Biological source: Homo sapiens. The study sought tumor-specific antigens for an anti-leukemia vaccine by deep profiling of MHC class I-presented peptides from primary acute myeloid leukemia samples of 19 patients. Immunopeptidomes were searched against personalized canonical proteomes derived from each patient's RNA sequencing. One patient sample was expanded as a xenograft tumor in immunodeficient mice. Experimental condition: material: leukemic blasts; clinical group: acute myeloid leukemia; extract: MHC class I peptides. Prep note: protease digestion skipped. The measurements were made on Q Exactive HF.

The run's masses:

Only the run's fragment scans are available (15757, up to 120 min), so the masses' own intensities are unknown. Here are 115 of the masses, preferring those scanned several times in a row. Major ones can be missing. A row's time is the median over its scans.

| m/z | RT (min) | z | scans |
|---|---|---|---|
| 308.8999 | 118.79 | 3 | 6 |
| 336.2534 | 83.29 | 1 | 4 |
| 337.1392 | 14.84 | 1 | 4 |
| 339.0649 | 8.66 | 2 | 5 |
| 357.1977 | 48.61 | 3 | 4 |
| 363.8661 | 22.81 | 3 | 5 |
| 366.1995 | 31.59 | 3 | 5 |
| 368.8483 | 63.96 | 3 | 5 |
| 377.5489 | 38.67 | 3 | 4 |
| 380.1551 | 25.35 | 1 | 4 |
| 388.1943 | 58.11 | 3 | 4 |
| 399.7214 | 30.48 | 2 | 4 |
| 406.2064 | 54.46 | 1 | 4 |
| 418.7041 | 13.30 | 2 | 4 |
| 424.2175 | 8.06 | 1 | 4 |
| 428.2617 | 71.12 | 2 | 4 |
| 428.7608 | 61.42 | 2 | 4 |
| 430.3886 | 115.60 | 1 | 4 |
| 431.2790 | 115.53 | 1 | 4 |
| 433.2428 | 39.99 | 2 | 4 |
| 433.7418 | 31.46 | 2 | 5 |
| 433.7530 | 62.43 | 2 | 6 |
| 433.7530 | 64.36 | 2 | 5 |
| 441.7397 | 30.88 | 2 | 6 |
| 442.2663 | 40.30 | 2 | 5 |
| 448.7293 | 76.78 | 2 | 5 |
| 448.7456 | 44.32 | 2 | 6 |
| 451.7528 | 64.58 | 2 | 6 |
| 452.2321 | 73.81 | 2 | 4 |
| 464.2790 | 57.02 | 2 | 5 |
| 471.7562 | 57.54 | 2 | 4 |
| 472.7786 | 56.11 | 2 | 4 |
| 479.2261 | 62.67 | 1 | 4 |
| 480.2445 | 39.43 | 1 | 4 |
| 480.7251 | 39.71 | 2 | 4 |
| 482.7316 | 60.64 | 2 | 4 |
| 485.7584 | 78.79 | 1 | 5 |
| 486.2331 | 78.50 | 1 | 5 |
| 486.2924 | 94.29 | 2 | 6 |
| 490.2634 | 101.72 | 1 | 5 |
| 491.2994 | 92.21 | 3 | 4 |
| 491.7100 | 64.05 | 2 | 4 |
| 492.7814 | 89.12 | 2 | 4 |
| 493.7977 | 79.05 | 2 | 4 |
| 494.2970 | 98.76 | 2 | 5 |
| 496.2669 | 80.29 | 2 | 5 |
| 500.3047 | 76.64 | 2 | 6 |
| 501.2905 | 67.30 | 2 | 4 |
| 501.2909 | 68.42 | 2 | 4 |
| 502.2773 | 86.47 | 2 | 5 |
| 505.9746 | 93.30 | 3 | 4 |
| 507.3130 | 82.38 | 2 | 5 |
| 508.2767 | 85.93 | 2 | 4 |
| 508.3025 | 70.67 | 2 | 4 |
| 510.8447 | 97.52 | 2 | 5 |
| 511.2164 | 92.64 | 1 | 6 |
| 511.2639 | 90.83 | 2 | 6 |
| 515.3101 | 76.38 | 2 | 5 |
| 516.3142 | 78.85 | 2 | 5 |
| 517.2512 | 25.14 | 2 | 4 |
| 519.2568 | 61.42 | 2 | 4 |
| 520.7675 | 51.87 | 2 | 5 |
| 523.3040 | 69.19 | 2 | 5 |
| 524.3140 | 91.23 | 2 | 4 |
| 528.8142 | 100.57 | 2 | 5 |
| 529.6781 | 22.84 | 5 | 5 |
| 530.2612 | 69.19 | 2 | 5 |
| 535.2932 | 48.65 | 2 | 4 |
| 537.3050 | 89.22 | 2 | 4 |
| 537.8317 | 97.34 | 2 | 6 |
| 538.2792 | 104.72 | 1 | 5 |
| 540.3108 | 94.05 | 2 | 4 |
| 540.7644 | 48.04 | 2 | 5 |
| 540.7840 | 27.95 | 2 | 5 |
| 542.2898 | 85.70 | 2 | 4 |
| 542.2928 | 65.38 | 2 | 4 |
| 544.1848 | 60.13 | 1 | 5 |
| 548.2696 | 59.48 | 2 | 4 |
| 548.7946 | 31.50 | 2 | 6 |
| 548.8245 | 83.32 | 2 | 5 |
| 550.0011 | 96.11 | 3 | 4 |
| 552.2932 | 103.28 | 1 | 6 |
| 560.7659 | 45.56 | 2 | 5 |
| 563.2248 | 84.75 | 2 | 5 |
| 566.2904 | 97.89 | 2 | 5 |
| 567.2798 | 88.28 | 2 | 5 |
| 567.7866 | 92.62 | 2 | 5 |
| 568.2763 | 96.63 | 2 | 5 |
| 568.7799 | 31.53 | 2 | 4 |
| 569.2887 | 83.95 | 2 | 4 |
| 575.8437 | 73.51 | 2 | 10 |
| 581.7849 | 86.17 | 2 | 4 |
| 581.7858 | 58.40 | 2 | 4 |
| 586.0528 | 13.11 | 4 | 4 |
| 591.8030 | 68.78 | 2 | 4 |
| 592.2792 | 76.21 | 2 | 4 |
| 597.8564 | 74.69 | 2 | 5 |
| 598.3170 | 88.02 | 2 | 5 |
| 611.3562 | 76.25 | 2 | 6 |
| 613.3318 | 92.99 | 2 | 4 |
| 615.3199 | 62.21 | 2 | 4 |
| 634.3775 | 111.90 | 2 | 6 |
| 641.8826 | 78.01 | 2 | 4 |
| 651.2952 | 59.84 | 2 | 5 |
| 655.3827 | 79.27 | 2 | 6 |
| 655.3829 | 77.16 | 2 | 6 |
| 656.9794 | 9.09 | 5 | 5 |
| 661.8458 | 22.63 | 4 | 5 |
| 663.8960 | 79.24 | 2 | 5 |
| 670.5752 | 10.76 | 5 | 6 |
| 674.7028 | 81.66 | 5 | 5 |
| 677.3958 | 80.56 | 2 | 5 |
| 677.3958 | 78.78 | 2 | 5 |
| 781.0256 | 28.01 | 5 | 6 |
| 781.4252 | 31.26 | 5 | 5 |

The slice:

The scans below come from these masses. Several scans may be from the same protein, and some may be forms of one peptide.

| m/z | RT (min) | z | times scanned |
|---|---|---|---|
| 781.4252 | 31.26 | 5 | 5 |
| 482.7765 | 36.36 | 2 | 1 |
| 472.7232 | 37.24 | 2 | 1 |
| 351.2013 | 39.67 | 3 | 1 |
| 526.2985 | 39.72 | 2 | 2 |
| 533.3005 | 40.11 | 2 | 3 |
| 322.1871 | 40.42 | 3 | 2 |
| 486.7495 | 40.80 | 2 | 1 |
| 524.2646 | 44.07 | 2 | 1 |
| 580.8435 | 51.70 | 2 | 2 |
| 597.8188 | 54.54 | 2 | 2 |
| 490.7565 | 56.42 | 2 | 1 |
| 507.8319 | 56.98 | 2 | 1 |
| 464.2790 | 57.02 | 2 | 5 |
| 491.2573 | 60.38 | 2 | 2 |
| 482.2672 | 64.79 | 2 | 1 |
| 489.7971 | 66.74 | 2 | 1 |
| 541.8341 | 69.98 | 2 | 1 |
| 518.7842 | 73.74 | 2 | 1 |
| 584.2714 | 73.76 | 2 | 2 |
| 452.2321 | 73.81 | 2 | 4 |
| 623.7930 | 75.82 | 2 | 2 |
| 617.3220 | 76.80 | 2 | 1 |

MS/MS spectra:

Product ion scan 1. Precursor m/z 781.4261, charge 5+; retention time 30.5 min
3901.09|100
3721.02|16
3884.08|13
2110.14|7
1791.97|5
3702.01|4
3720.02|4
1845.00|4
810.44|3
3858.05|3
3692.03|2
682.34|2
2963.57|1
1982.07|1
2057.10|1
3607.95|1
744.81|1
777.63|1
Candidate sequences: not identified

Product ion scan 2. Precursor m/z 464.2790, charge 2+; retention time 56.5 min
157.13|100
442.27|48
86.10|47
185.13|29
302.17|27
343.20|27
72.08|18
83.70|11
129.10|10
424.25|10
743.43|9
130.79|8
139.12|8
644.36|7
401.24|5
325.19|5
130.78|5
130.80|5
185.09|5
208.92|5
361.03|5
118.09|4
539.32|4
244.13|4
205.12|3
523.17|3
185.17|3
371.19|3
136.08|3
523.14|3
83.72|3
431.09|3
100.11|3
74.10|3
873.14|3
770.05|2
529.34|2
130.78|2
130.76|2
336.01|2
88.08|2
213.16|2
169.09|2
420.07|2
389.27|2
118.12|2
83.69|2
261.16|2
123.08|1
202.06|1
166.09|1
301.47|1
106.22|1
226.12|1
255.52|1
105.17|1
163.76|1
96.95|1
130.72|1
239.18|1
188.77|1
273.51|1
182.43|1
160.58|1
Candidate sequences:
* AIVDKVPSV, 0.99
Protein: Coatomer subunit gamma-1 (COPG1, Q9Y678)
Explained peaks: 118.09 is y(1), 205.12 is y(2), 302.17 is y(3), 401.24 is y(4), 529.34 is y(5), 644.36 is y(6), 743.43 is y(7), 185.13 is b(2), 157.13 is a(2), 185.09 is internal-PS, 185.17 is internal-IV-28, 213.16 is internal-IV, 244.13 is internal-DK, 343.20 is internal-VDK, 442.27 is internal-VDKV, 72.08 is imm. V, 86.10 is imm. L/I

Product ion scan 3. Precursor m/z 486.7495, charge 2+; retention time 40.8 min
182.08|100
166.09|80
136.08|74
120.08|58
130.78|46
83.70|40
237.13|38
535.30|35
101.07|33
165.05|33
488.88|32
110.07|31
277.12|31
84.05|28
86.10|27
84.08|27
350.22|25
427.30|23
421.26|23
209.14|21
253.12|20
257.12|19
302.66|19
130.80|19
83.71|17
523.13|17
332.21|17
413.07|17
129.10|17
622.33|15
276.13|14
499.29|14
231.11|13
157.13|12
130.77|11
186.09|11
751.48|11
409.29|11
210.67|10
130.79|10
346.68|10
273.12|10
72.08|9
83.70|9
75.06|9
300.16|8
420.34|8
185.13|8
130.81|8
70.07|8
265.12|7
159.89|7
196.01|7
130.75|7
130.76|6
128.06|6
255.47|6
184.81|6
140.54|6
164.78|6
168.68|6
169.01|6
Candidate sequences:
* HVIANSGQF, 0.99
Protein: Nck-associated protein 1-like (NCKAP1L, P55160)
Explained peaks: 166.09 is y(1), 237.13 is b(2), 350.22 is b(3), 421.26 is b(4), 535.30 is b(5), 622.33 is b(6), 276.13 is y(2)-18, 277.12 is y(2)-17, 332.21 is b(3)-18, 302.66 is b(6)-18(2+), 209.14 is a(2), 273.12 is internal-ANS, 72.08 is imm. V, 84.05 is imm. Q-17, 86.10 is imm. L/I, 101.07 is imm. Q, 110.07 is imm. H, 120.08 is imm. F

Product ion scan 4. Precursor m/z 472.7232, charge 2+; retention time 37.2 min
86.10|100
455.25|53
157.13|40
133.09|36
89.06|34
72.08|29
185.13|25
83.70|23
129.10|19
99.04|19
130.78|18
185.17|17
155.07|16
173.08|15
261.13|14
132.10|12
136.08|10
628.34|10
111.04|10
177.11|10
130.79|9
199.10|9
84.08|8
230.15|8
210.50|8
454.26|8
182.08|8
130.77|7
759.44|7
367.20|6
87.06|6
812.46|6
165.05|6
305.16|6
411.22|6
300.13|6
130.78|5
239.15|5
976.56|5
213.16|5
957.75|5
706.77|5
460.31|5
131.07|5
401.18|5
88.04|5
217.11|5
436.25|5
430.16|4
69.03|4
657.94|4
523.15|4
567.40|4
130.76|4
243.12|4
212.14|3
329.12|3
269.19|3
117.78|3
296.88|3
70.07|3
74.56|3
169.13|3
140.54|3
Candidate sequences: unidentified

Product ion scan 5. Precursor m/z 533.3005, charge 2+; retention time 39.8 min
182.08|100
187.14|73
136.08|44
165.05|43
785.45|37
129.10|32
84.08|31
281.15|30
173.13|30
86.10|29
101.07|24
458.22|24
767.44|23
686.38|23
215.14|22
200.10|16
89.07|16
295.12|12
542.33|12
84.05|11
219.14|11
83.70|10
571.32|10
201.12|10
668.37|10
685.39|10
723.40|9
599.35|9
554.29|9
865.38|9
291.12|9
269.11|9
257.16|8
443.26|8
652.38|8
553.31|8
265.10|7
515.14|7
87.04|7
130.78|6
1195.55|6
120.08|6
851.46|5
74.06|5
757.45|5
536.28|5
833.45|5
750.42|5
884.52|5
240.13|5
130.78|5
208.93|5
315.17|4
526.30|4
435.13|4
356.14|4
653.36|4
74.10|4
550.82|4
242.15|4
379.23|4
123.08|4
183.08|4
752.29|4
Candidate sequences:
* TLQKQSVVY, 0.99
Protein: U4/U6 small nuclear ribonucleoprotein Prp31 (PRPF31, Q8WWY3)
Explained peaks: 182.08 is y(1), 281.15 is y(2), 723.40 is y(6), 851.46 is y(7), 215.14 is b(2), 599.35 is b(5), 686.38 is b(6), 785.45 is b(7), 884.52 is b(8), 833.45 is y(7)-18, 668.37 is b(6)-18, 767.44 is b(7)-18, 74.06 is a(1), 187.14 is a(2), 757.45 is a(7), 242.15 is internal-LQ, 257.16 is internal-QK, 315.17 is internal-QSV, 443.26 is internal-KQSV, 84.05 is imm. Q-17, 84.08 is imm. K-17, 86.10 is imm. L/I, 101.07 is imm. Q, 136.08 is imm. Y

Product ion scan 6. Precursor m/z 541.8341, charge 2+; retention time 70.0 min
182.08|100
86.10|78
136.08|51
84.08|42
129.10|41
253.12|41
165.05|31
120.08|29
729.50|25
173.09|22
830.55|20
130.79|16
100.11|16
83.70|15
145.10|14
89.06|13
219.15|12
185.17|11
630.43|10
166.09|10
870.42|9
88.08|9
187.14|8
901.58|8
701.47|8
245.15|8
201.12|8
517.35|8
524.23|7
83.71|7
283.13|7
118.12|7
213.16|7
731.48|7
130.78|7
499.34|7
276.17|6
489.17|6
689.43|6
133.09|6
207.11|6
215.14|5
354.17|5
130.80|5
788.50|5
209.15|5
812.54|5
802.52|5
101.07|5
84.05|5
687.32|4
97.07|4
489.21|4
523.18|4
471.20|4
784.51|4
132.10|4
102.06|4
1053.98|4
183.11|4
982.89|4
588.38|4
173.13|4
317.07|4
Candidate sequences:
* KFKIIVTAY, 0.99
Protein: Retinoblastoma-associated protein (RB1, P06400)
Explained peaks: 182.08 is y(1), 253.12 is y(2), 354.17 is y(3), 276.17 is b(2), 517.35 is b(4), 630.43 is b(5), 729.50 is b(6), 830.55 is b(7), 901.58 is b(8), 499.34 is b(4)-18, 812.54 is b(7)-18, 145.10 is internal-TA-28, 173.09 is internal-TA, 173.13 is internal-VT-28, 183.11 is internal-VT-18, 185.17 is internal-IV-28, 201.12 is internal-VT, 213.16 is internal-IV, 84.08 is imm. K-17, 86.10 is imm. L/I, 120.08 is imm. F, 136.08 is imm. Y

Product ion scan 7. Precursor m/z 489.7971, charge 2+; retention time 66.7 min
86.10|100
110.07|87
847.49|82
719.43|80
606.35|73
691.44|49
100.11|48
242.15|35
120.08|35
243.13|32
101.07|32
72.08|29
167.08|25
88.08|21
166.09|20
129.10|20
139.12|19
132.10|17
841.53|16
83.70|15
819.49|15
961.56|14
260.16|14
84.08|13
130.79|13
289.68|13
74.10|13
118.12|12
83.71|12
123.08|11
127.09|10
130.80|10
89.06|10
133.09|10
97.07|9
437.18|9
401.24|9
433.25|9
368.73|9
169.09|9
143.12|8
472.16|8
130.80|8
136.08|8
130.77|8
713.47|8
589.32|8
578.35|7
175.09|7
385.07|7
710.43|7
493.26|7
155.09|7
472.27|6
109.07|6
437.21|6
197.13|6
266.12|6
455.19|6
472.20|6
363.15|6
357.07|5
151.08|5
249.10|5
Candidate sequences:
* HQRALIQL, 0.99
Protein: Integrator complex subunit 10 (INTS10, Q9NVR2)
Explained peaks: 132.10 is y(1), 260.16 is y(2), 713.47 is y(6), 841.53 is y(7), 266.12 is b(2), 493.26 is b(4), 606.35 is b(5), 719.43 is b(6), 847.49 is b(7), 242.15 is y(2)-18, 243.13 is y(2)-17, 249.10 is b(2)-17, 589.32 is b(5)-17, 578.35 is a(5), 691.44 is a(6), 819.49 is a(7), 86.10 is imm. L/I, 101.07 is imm. Q, 110.07 is imm. H

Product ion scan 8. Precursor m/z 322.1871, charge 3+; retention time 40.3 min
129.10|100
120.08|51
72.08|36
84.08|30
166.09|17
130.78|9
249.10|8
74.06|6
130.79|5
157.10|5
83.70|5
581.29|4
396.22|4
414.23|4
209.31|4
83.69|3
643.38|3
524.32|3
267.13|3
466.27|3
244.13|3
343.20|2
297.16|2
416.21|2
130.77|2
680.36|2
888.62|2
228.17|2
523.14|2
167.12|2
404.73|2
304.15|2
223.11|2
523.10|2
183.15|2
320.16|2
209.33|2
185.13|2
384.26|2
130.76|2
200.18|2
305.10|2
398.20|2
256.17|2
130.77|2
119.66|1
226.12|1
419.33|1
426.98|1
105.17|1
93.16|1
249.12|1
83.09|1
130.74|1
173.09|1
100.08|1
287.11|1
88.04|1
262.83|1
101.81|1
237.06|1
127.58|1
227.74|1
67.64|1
Candidate sequences:
* GVKVDKATF, 0.99
Protein: Rho GDP-dissociation inhibitor 2 (ARHGDIB, P52566)
Explained peaks: 166.09 is y(1), 267.13 is y(2), 466.27 is y(4), 581.29 is y(5), 680.36 is y(6), 404.73 is y(7)(2+), 157.10 is b(2), 384.26 is b(4), 249.12 is y(2)-18, 320.16 is y(3)-18, 396.22 is y(7)-17(2+), 129.10 is a(2), 173.09 is internal-AT, 200.18 is internal-VK-28, 228.17 is internal-VK, 244.13 is internal-DK, 343.20 is internal-KVD, 414.23 is internal-VDKA, 416.21 is internal-DKAT, 72.08 is imm. V, 74.06 is imm. T, 84.08 is imm. K-17, 88.04 is imm. D, 120.08 is imm. F

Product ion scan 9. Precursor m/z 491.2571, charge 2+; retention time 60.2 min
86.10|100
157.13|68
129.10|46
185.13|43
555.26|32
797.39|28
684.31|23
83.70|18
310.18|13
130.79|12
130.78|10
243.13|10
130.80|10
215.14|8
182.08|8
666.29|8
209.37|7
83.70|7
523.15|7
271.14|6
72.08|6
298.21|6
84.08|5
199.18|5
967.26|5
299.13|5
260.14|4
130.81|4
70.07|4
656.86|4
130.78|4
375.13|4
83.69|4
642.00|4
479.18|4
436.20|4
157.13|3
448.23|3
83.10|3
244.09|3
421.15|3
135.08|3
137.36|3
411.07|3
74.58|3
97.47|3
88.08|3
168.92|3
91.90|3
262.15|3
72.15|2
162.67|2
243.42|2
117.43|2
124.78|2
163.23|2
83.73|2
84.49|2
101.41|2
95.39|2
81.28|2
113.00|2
Candidate sequences:
* ALIEGGMKY, 0.99
Protein: Protein tyrosine phosphatase type IVA 1 (PTP4A1, Q93096)
Explained peaks: 182.08 is y(1), 310.18 is y(2), 555.26 is y(5), 684.31 is y(6), 797.39 is y(7), 185.13 is b(2), 298.21 is b(3), 666.29 is y(6)-18, 157.13 is a(2), 215.14 is internal-IE-28, 243.13 is internal-IE, 244.09 is internal-EGG, 260.14 is internal-MK, 375.13 is internal-EGGM, 84.08 is imm. K-17, 86.10 is imm. L/I

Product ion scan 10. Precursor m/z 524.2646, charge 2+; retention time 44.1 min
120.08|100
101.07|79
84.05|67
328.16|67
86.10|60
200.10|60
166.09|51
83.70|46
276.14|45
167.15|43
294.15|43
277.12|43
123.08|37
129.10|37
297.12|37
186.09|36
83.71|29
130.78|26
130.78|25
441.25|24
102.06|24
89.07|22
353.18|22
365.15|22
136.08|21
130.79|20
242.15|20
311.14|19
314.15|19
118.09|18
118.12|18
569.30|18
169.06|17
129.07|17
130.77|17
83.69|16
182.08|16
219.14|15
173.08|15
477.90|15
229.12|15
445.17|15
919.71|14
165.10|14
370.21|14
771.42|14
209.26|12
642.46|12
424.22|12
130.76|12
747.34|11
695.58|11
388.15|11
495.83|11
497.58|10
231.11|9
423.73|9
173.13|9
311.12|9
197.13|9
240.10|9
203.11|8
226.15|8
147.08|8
Candidate sequences:
* AQQLQGQQF, 0.99
Protein: Zyxin (ZYX, Q15942)
Explained peaks: 166.09 is y(1), 294.15 is y(2), 200.10 is b(2), 328.16 is b(3), 441.25 is b(4), 569.30 is b(5), 276.14 is y(2)-18, 277.12 is y(2)-17, 311.14 is b(3)-17, 424.22 is b(4)-17, 314.15 is internal-QGQ, 370.21 is internal-QQL, 84.05 is imm. Q-17, 86.10 is imm. L/I, 101.07 is imm. Q, 120.08 is imm. F

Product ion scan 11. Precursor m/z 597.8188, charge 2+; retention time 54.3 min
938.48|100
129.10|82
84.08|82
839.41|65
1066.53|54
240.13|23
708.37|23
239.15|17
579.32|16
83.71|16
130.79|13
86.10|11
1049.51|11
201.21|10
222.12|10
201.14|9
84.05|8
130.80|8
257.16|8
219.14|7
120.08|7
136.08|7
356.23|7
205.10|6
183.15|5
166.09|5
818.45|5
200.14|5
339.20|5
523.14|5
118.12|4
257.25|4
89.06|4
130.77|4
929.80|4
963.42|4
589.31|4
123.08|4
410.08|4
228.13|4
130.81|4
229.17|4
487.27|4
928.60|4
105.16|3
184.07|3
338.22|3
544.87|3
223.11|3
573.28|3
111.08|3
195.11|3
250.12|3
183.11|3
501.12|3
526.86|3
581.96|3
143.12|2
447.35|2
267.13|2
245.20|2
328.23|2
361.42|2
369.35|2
Candidate sequences:
* KQVMEGRVTF, 0.99
Protein: ADP-ribosylation factor-binding protein GGA2 (GGA2, Q9UJY4)
Explained peaks: 166.09 is y(1), 267.13 is y(2), 579.32 is y(5), 708.37 is y(6), 839.41 is y(7), 938.48 is y(8), 1066.53 is y(9), 257.16 is b(2), 356.23 is b(3), 487.27 is b(4), 1049.51 is y(9)-17, 239.15 is b(2)-18, 240.13 is b(2)-17, 338.22 is b(3)-18, 339.20 is b(3)-17, 229.17 is a(2), 328.23 is a(3), 589.31 is prec-17(2+), 200.14 is internal-QV-28, 228.13 is internal-QV, 84.05 is imm. E-18, 84.08 is imm. K-17, 120.08 is imm. F

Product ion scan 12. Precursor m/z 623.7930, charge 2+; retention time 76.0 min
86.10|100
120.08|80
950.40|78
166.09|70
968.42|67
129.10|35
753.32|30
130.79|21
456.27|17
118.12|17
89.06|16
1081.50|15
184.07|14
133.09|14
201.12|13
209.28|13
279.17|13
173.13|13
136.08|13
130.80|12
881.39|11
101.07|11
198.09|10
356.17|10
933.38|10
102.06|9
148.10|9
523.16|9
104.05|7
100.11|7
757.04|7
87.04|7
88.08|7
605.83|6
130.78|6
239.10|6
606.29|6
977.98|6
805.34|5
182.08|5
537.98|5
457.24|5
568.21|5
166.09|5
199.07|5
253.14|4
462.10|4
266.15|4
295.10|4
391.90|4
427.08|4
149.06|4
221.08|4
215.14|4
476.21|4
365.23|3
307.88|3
Candidate sequences:
* KYSNMEQSLF, 0.90
Protein: RNA helicase aquarius (AQR, O60306)
Explained peaks: 166.09 is y(1), 279.17 is y(2), 753.32 is b(6), 881.39 is b(7), 968.42 is b(8), 1081.50 is b(9), 476.21 is b(4)-17, 950.40 is b(8)-18, 173.13 is internal-SL-28, 201.12 is internal-SL, 86.10 is imm. L/I, 101.07 is imm. Q, 102.06 is imm. E, 104.05 is imm. M, 120.08 is imm. F, 136.08 is imm. Y

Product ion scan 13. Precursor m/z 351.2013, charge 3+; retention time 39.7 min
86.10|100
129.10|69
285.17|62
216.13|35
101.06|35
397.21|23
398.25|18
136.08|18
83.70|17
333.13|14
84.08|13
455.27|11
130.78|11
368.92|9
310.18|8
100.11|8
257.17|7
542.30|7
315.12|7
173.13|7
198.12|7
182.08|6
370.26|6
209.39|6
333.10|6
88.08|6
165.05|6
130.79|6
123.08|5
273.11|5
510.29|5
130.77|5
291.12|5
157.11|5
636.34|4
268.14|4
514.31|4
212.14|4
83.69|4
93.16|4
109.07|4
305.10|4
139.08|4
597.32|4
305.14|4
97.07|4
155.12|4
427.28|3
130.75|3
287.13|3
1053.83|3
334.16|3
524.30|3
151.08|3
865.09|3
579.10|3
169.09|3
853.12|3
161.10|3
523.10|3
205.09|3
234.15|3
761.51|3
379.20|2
Candidate sequences:
* RQLGSLSKY, 0.99
Protein: Actin-binding protein WASF2 (WASF2, Q9Y6W5)
Explained peaks: 182.08 is y(1), 310.18 is y(2), 397.21 is y(3), 510.29 is y(4), 597.32 is y(5), 285.17 is b(2), 398.25 is b(3), 455.27 is b(4), 542.30 is b(5), 379.20 is y(3)-18, 636.34 is y(6)-18, 268.14 is b(2)-17, 524.30 is b(5)-18, 257.17 is a(2), 370.26 is a(3), 427.28 is a(4), 514.31 is a(5), 198.12 is internal-SK-18, 216.13 is internal-SK, 84.08 is imm. K-17, 86.10 is imm. L/I, 136.08 is imm. Y

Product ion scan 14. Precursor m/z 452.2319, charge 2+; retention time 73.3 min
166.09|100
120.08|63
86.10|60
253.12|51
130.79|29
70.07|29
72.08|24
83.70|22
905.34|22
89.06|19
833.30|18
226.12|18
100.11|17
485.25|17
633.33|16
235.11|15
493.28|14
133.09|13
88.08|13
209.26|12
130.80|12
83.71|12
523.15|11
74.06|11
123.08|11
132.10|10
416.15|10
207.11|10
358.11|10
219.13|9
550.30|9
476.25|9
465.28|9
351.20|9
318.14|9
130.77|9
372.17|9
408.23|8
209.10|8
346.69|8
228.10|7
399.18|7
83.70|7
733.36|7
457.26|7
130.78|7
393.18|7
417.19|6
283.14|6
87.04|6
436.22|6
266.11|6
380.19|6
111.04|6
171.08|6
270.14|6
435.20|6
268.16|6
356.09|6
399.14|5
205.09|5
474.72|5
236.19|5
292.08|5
Candidate sequences:
* PQGPLGTSF, 0.99
Protein: Thioredoxin-interacting protein (TXNIP, Q9H3M7)
Explained peaks: 166.09 is y(1), 253.12 is y(2), 226.12 is b(2), 283.14 is b(3), 380.19 is b(4), 493.28 is b(5), 550.30 is b(6), 235.11 is y(2)-18, 393.18 is y(4)-18, 266.11 is b(3)-17, 476.25 is b(5)-17, 633.33 is b(7)-18, 465.28 is a(5), 268.16 is internal-GPL, 70.07 is imm. P, 74.06 is imm. T, 86.10 is imm. L/I, 120.08 is imm. F

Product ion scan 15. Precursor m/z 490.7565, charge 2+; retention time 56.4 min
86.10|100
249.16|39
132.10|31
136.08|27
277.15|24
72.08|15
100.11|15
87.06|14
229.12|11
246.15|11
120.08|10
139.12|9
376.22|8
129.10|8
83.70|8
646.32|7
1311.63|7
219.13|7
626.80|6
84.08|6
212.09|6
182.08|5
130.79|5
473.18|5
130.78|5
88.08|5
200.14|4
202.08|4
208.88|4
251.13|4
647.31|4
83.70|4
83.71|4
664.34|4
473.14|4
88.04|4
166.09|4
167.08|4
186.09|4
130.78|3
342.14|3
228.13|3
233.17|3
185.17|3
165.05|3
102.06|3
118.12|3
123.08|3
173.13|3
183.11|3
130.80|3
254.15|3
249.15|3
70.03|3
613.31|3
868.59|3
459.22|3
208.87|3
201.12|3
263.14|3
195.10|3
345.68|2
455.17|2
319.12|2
Candidate sequences:
* YIVSNSANL, 0.99
Protein: Caspase recruitment domain-containing protein 8 (CARD8, Q9Y2G2)
Explained peaks: 132.10 is y(1), 246.15 is y(2), 277.15 is b(2), 376.22 is b(3), 664.34 is b(6), 228.13 is y(2)-18, 229.12 is y(2)-17, 646.32 is b(6)-18, 647.31 is b(6)-17, 249.16 is a(2), 186.09 is internal-AN, 202.08 is internal-SN, 72.08 is imm. V, 86.10 is imm. L/I, 87.06 is imm. N, 136.08 is imm. Y

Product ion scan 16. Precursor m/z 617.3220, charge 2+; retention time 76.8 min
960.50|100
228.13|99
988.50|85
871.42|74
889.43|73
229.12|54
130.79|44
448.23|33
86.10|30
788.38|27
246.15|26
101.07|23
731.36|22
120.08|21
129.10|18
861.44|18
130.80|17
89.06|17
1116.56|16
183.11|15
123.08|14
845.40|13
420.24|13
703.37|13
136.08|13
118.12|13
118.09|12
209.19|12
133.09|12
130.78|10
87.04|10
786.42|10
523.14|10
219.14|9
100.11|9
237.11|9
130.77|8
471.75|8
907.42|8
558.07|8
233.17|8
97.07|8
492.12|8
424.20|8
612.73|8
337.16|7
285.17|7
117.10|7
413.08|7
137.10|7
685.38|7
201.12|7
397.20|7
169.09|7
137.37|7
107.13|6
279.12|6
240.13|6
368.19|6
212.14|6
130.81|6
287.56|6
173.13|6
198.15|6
Candidate sequences:
* RQYPWGTVQV, 0.99
Protein: Septin-6 (SEPTIN6, Q14141)
Explained peaks: 118.09 is y(1), 246.15 is y(2), 786.42 is y(7), 285.17 is b(2), 448.23 is b(3), 731.36 is b(5), 788.38 is b(6), 889.43 is b(7), 988.50 is b(8), 1116.56 is b(9), 228.13 is y(2)-18, 229.12 is y(2)-17, 871.42 is b(7)-18, 420.24 is a(3), 703.37 is a(5), 861.44 is a(7), 960.50 is a(8), 101.07 is imm. Q, 136.08 is imm. Y

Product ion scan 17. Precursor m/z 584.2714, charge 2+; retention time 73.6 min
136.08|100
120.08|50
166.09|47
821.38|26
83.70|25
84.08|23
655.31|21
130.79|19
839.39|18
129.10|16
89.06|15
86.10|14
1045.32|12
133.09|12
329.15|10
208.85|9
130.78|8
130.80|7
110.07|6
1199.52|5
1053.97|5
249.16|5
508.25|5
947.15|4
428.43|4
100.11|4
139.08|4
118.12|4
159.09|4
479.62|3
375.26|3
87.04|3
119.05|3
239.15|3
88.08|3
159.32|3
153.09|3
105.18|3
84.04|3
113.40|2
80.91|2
Candidate sequences:
* KFYTDPSYF, 0.90
Protein: Actin-binding protein WASF2 (WASF2, Q9Y6W5) (or a close relative)
Explained peaks: 166.09 is y(1), 329.15 is y(2), 655.31 is b(5), 839.39 is b(7), 821.38 is b(7)-18, 84.08 is imm. K-17, 120.08 is imm. F, 136.08 is imm. Y

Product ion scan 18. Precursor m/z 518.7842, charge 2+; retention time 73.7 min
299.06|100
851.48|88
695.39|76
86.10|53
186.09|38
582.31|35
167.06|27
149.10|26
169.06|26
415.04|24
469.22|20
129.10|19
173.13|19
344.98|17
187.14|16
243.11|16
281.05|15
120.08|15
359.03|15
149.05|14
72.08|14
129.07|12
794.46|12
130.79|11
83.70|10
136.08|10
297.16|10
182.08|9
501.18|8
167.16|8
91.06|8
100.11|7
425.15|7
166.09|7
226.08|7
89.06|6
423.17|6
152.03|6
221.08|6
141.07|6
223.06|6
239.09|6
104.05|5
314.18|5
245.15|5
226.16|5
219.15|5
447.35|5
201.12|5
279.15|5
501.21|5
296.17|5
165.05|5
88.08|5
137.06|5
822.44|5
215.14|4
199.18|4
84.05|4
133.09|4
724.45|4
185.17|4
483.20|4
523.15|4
Candidate sequences:
* GQGVLIRMY, 0.99
Protein: Nck-associated protein 1-like (NCKAP1L, P55160)
Explained peaks: 182.08 is y(1), 469.22 is y(3), 582.31 is y(4), 695.39 is y(5), 794.46 is y(6), 851.48 is y(7), 186.09 is b(2), 243.11 is b(3), 724.45 is b(7), 169.06 is b(2)-17, 226.08 is b(3)-17, 72.08 is imm. V, 84.05 is imm. Q-17, 86.10 is imm. L/I, 104.05 is imm. M, 136.08 is imm. Y

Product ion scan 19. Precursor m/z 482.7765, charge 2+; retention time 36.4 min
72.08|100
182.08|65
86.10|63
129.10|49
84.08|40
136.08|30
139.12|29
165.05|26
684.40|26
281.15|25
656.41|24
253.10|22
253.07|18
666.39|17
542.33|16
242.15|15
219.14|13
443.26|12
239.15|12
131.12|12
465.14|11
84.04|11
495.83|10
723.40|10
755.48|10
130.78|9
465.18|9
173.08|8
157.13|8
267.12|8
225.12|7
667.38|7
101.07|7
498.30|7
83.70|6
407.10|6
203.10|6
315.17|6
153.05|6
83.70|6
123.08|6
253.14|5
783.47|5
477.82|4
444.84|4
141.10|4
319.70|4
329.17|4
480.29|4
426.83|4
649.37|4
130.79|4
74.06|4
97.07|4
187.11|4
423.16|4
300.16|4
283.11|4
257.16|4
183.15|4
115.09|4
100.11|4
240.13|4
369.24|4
Compared with scan 5, the neutral mass is about 101.05 Da lighter. Recurring here: scan 5's y(1), y(2) and y(6). Moved by the same mass: that scan's b(5) to 498.30 (b(4) here), b(7) to 684.40 (b(6) here), b(8) to 783.47 (b(7) here).
Candidate sequences:
* LQKQSVVY, 0.95
Protein: U4/U6 small nuclear ribonucleoprotein Prp31 (PRPF31, Q8WWY3)
Explained peaks: 182.08 is y(1), 281.15 is y(2), 723.40 is y(6), 242.15 is b(2), 498.30 is b(4), 684.40 is b(6), 783.47 is b(7), 225.12 is b(2)-17, 480.29 is b(4)-18, 666.39 is b(6)-18, 667.38 is b(6)-17, 656.41 is a(6), 755.48 is a(7), 187.11 is internal-SV, 257.16 is internal-QK, 315.17 is internal-QSV, 443.26 is internal-KQSV, 72.08 is imm. V, 84.04 is imm. Q-17, 84.08 is imm. K-17, 86.10 is imm. L/I, 101.07 is imm. Q, 136.08 is imm. Y

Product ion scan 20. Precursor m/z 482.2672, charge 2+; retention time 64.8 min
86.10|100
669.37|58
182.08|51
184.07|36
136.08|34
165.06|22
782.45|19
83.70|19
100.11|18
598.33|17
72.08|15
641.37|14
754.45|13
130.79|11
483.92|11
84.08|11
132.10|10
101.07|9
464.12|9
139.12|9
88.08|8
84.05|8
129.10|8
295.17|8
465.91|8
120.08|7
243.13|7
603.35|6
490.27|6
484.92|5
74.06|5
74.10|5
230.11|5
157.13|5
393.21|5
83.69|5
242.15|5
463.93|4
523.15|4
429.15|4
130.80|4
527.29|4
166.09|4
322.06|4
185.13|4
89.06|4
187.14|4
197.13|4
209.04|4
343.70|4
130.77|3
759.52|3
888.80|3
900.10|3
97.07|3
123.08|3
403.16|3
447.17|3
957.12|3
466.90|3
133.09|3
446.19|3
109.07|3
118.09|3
Candidate sequences:
* GARELAALY, 0.98
Protein: Plasmanylethanolamine desaturase 1 (PEDS1, A5PLL7)
Explained peaks: 182.08 is y(1), 295.17 is y(2), 527.29 is b(5), 598.33 is b(6), 669.37 is b(7), 782.45 is b(8), 101.07 is a(2), 641.37 is a(7), 754.45 is a(8), 157.13 is internal-LA-28, 185.13 is internal-LA, 243.13 is internal-EL, 84.05 is imm. E-18, 86.10 is imm. L/I, 136.08 is imm. Y

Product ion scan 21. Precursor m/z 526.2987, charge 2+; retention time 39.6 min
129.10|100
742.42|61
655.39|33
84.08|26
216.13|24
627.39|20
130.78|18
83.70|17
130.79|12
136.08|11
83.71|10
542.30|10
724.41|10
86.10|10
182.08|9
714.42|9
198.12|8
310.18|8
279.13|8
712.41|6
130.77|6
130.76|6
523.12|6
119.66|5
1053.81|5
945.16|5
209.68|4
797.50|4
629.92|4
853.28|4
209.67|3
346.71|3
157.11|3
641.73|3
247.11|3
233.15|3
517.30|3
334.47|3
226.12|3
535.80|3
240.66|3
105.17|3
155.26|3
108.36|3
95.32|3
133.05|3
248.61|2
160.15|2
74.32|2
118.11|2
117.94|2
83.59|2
Same neutral mass as scan 13, at another charge and at about the same time. The peaks in common include that scan's b(5), y(1) and y(2).
Candidate sequences:
* RQLGSLSKY, 0.85
* AKRGELSKY, 0.10
Protein: Actin-binding protein WASF2 (WASF2, Q9Y6W5)
Explained peaks for the first candidate: 182.08 is y(1), 310.18 is y(2), 542.30 is b(5), 655.39 is b(6), 742.42 is b(7), 724.41 is b(7)-18, 627.39 is a(6), 714.42 is a(7), 517.30 is prec-18(2+), 84.08 is imm. K-17, 86.10 is imm. L/I, 136.08 is imm. Y

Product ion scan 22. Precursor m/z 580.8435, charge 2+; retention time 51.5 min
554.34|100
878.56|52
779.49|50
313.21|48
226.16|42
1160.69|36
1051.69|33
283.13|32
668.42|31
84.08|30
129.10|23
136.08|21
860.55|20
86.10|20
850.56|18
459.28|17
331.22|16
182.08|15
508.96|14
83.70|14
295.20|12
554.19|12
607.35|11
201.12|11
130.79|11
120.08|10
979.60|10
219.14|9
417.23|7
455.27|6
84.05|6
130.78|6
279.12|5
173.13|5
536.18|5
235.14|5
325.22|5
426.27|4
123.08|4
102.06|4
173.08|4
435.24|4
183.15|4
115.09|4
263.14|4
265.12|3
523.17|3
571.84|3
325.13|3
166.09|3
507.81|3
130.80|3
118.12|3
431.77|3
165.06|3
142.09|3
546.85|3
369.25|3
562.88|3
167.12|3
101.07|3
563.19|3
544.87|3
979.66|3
Candidate sequences:
* RIQGVPKVTY, 0.99
Protein: RNA N(6)-adenosine-methyltransferase METTL16 (METTL16, Q86W50)
Explained peaks: 182.08 is y(1), 283.13 is y(2), 607.35 is y(5), 455.27 is b(4), 554.34 is b(5), 779.49 is b(7), 878.56 is b(8), 979.60 is b(9), 265.12 is y(2)-18, 860.55 is b(8)-18, 850.56 is a(8), 571.84 is prec-18(2+), 1160.69 is prec, 325.22 is internal-VPK, 426.27 is internal-PKVT, 84.05 is imm. Q-17, 84.08 is imm. K-17, 86.10 is imm. L/I, 101.07 is imm. Q, 136.08 is imm. Y

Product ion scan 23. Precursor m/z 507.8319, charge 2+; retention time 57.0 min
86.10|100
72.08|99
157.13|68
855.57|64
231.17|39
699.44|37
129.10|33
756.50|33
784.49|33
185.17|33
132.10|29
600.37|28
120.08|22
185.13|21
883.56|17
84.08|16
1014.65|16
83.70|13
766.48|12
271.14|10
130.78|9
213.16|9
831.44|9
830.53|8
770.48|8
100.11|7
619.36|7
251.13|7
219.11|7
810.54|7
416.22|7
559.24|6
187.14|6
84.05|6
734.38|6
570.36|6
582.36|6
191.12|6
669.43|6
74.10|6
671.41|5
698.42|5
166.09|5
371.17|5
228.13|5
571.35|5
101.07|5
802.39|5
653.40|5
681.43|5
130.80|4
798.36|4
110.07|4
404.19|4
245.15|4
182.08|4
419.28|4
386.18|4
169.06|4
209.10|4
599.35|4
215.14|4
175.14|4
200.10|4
Candidate sequences:
* ALKKETIVL, 0.99
Protein: Rho GDP-dissociation inhibitor 2 (ARHGDIB, P52566)
Explained peaks: 132.10 is y(1), 231.17 is y(2), 830.53 is y(7), 185.13 is b(2), 570.36 is b(5), 671.41 is b(6), 784.49 is b(7), 883.56 is b(8), 213.16 is y(2)-18, 653.40 is b(6)-18, 766.48 is b(7)-18, 157.13 is a(2), 756.50 is a(7), 855.57 is a(8), 1014.65 is prec, 187.14 is internal-TI-28, 215.14 is internal-TI, 72.08 is imm. V, 84.05 is imm. E-18, 84.08 is imm. K-17, 86.10 is imm. L/I

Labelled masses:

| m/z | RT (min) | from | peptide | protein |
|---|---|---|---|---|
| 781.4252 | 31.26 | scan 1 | unlabelled | - |
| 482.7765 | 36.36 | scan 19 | LQKQSVVY | PRPF31 |
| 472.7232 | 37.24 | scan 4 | unlabelled | - |
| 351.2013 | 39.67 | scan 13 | RQLGSLSKY | WASF2 |
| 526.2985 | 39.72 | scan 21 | RQLGSLSKY | WASF2 |
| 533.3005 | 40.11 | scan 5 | TLQKQSVVY | PRPF31 |
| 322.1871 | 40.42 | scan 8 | GVKVDKATF | ARHGDIB |
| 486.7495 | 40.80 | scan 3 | HVIANSGQF | NCKAP1L |
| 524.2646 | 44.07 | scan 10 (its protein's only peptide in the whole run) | AQQLQGQQF | ZYX (rests on one peptide) |
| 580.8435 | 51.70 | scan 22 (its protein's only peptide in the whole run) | RIQGVPKVTY | METTL16 (rests on one peptide) |
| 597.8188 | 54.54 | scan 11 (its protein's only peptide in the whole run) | KQVMEGRVTF | GGA2 (rests on one peptide) |
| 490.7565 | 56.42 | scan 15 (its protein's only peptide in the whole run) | YIVSNSANL | CARD8 (rests on one peptide) |
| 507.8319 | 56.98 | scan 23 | ALKKETIVL | ARHGDIB |
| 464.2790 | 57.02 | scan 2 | AIVDKVPSV | COPG1 |
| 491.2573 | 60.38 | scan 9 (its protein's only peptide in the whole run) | ALIEGGMKY | PTP4A1 (rests on one peptide) |
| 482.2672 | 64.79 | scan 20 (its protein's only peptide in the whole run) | GARELAALY | PEDS1 (rests on one peptide) |
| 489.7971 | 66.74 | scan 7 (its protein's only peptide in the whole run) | HQRALIQL | INTS10 (rests on one peptide) |
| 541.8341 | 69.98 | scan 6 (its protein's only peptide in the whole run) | KFKIIVTAY | RB1 (rests on one peptide) |
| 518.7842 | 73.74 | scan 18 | GQGVLIRMY | NCKAP1L |
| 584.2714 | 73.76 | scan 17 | KFYTDPSYF | WASF2 (or a close relative) |
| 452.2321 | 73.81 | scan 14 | PQGPLGTSF | TXNIP |
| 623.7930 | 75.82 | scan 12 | KYSNMEQSLF | AQR |
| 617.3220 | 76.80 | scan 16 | RQYPWGTVQV | SEPTIN6 |

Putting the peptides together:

- Scans 3 and 18: 2 peptides of Nck-associated protein 1-like (NCKAP1L, P55160). These scans cover residues 22-30 and 328-336 of its 1127 residues.
- Scans 5 and 19: 2 peptides of U4/U6 small nuclear ribonucleoprotein Prp31 (PRPF31, Q8WWY3). These scans cover residues 427-435 of its 499 residues.
- Scans 8 and 23: 2 peptides of Rho GDP-dissociation inhibitor 2 (ARHGDIB, P52566). These scans cover residues 93-101 and 133-141 of its 201 residues.
- Scans 13, 17 and 21: 2 peptides of Actin-binding protein WASF2 (WASF2, Q9Y6W5). These scans cover residues 38-46 and 148-156 of its 498 residues. 1 of the peptides could also come from a close relative.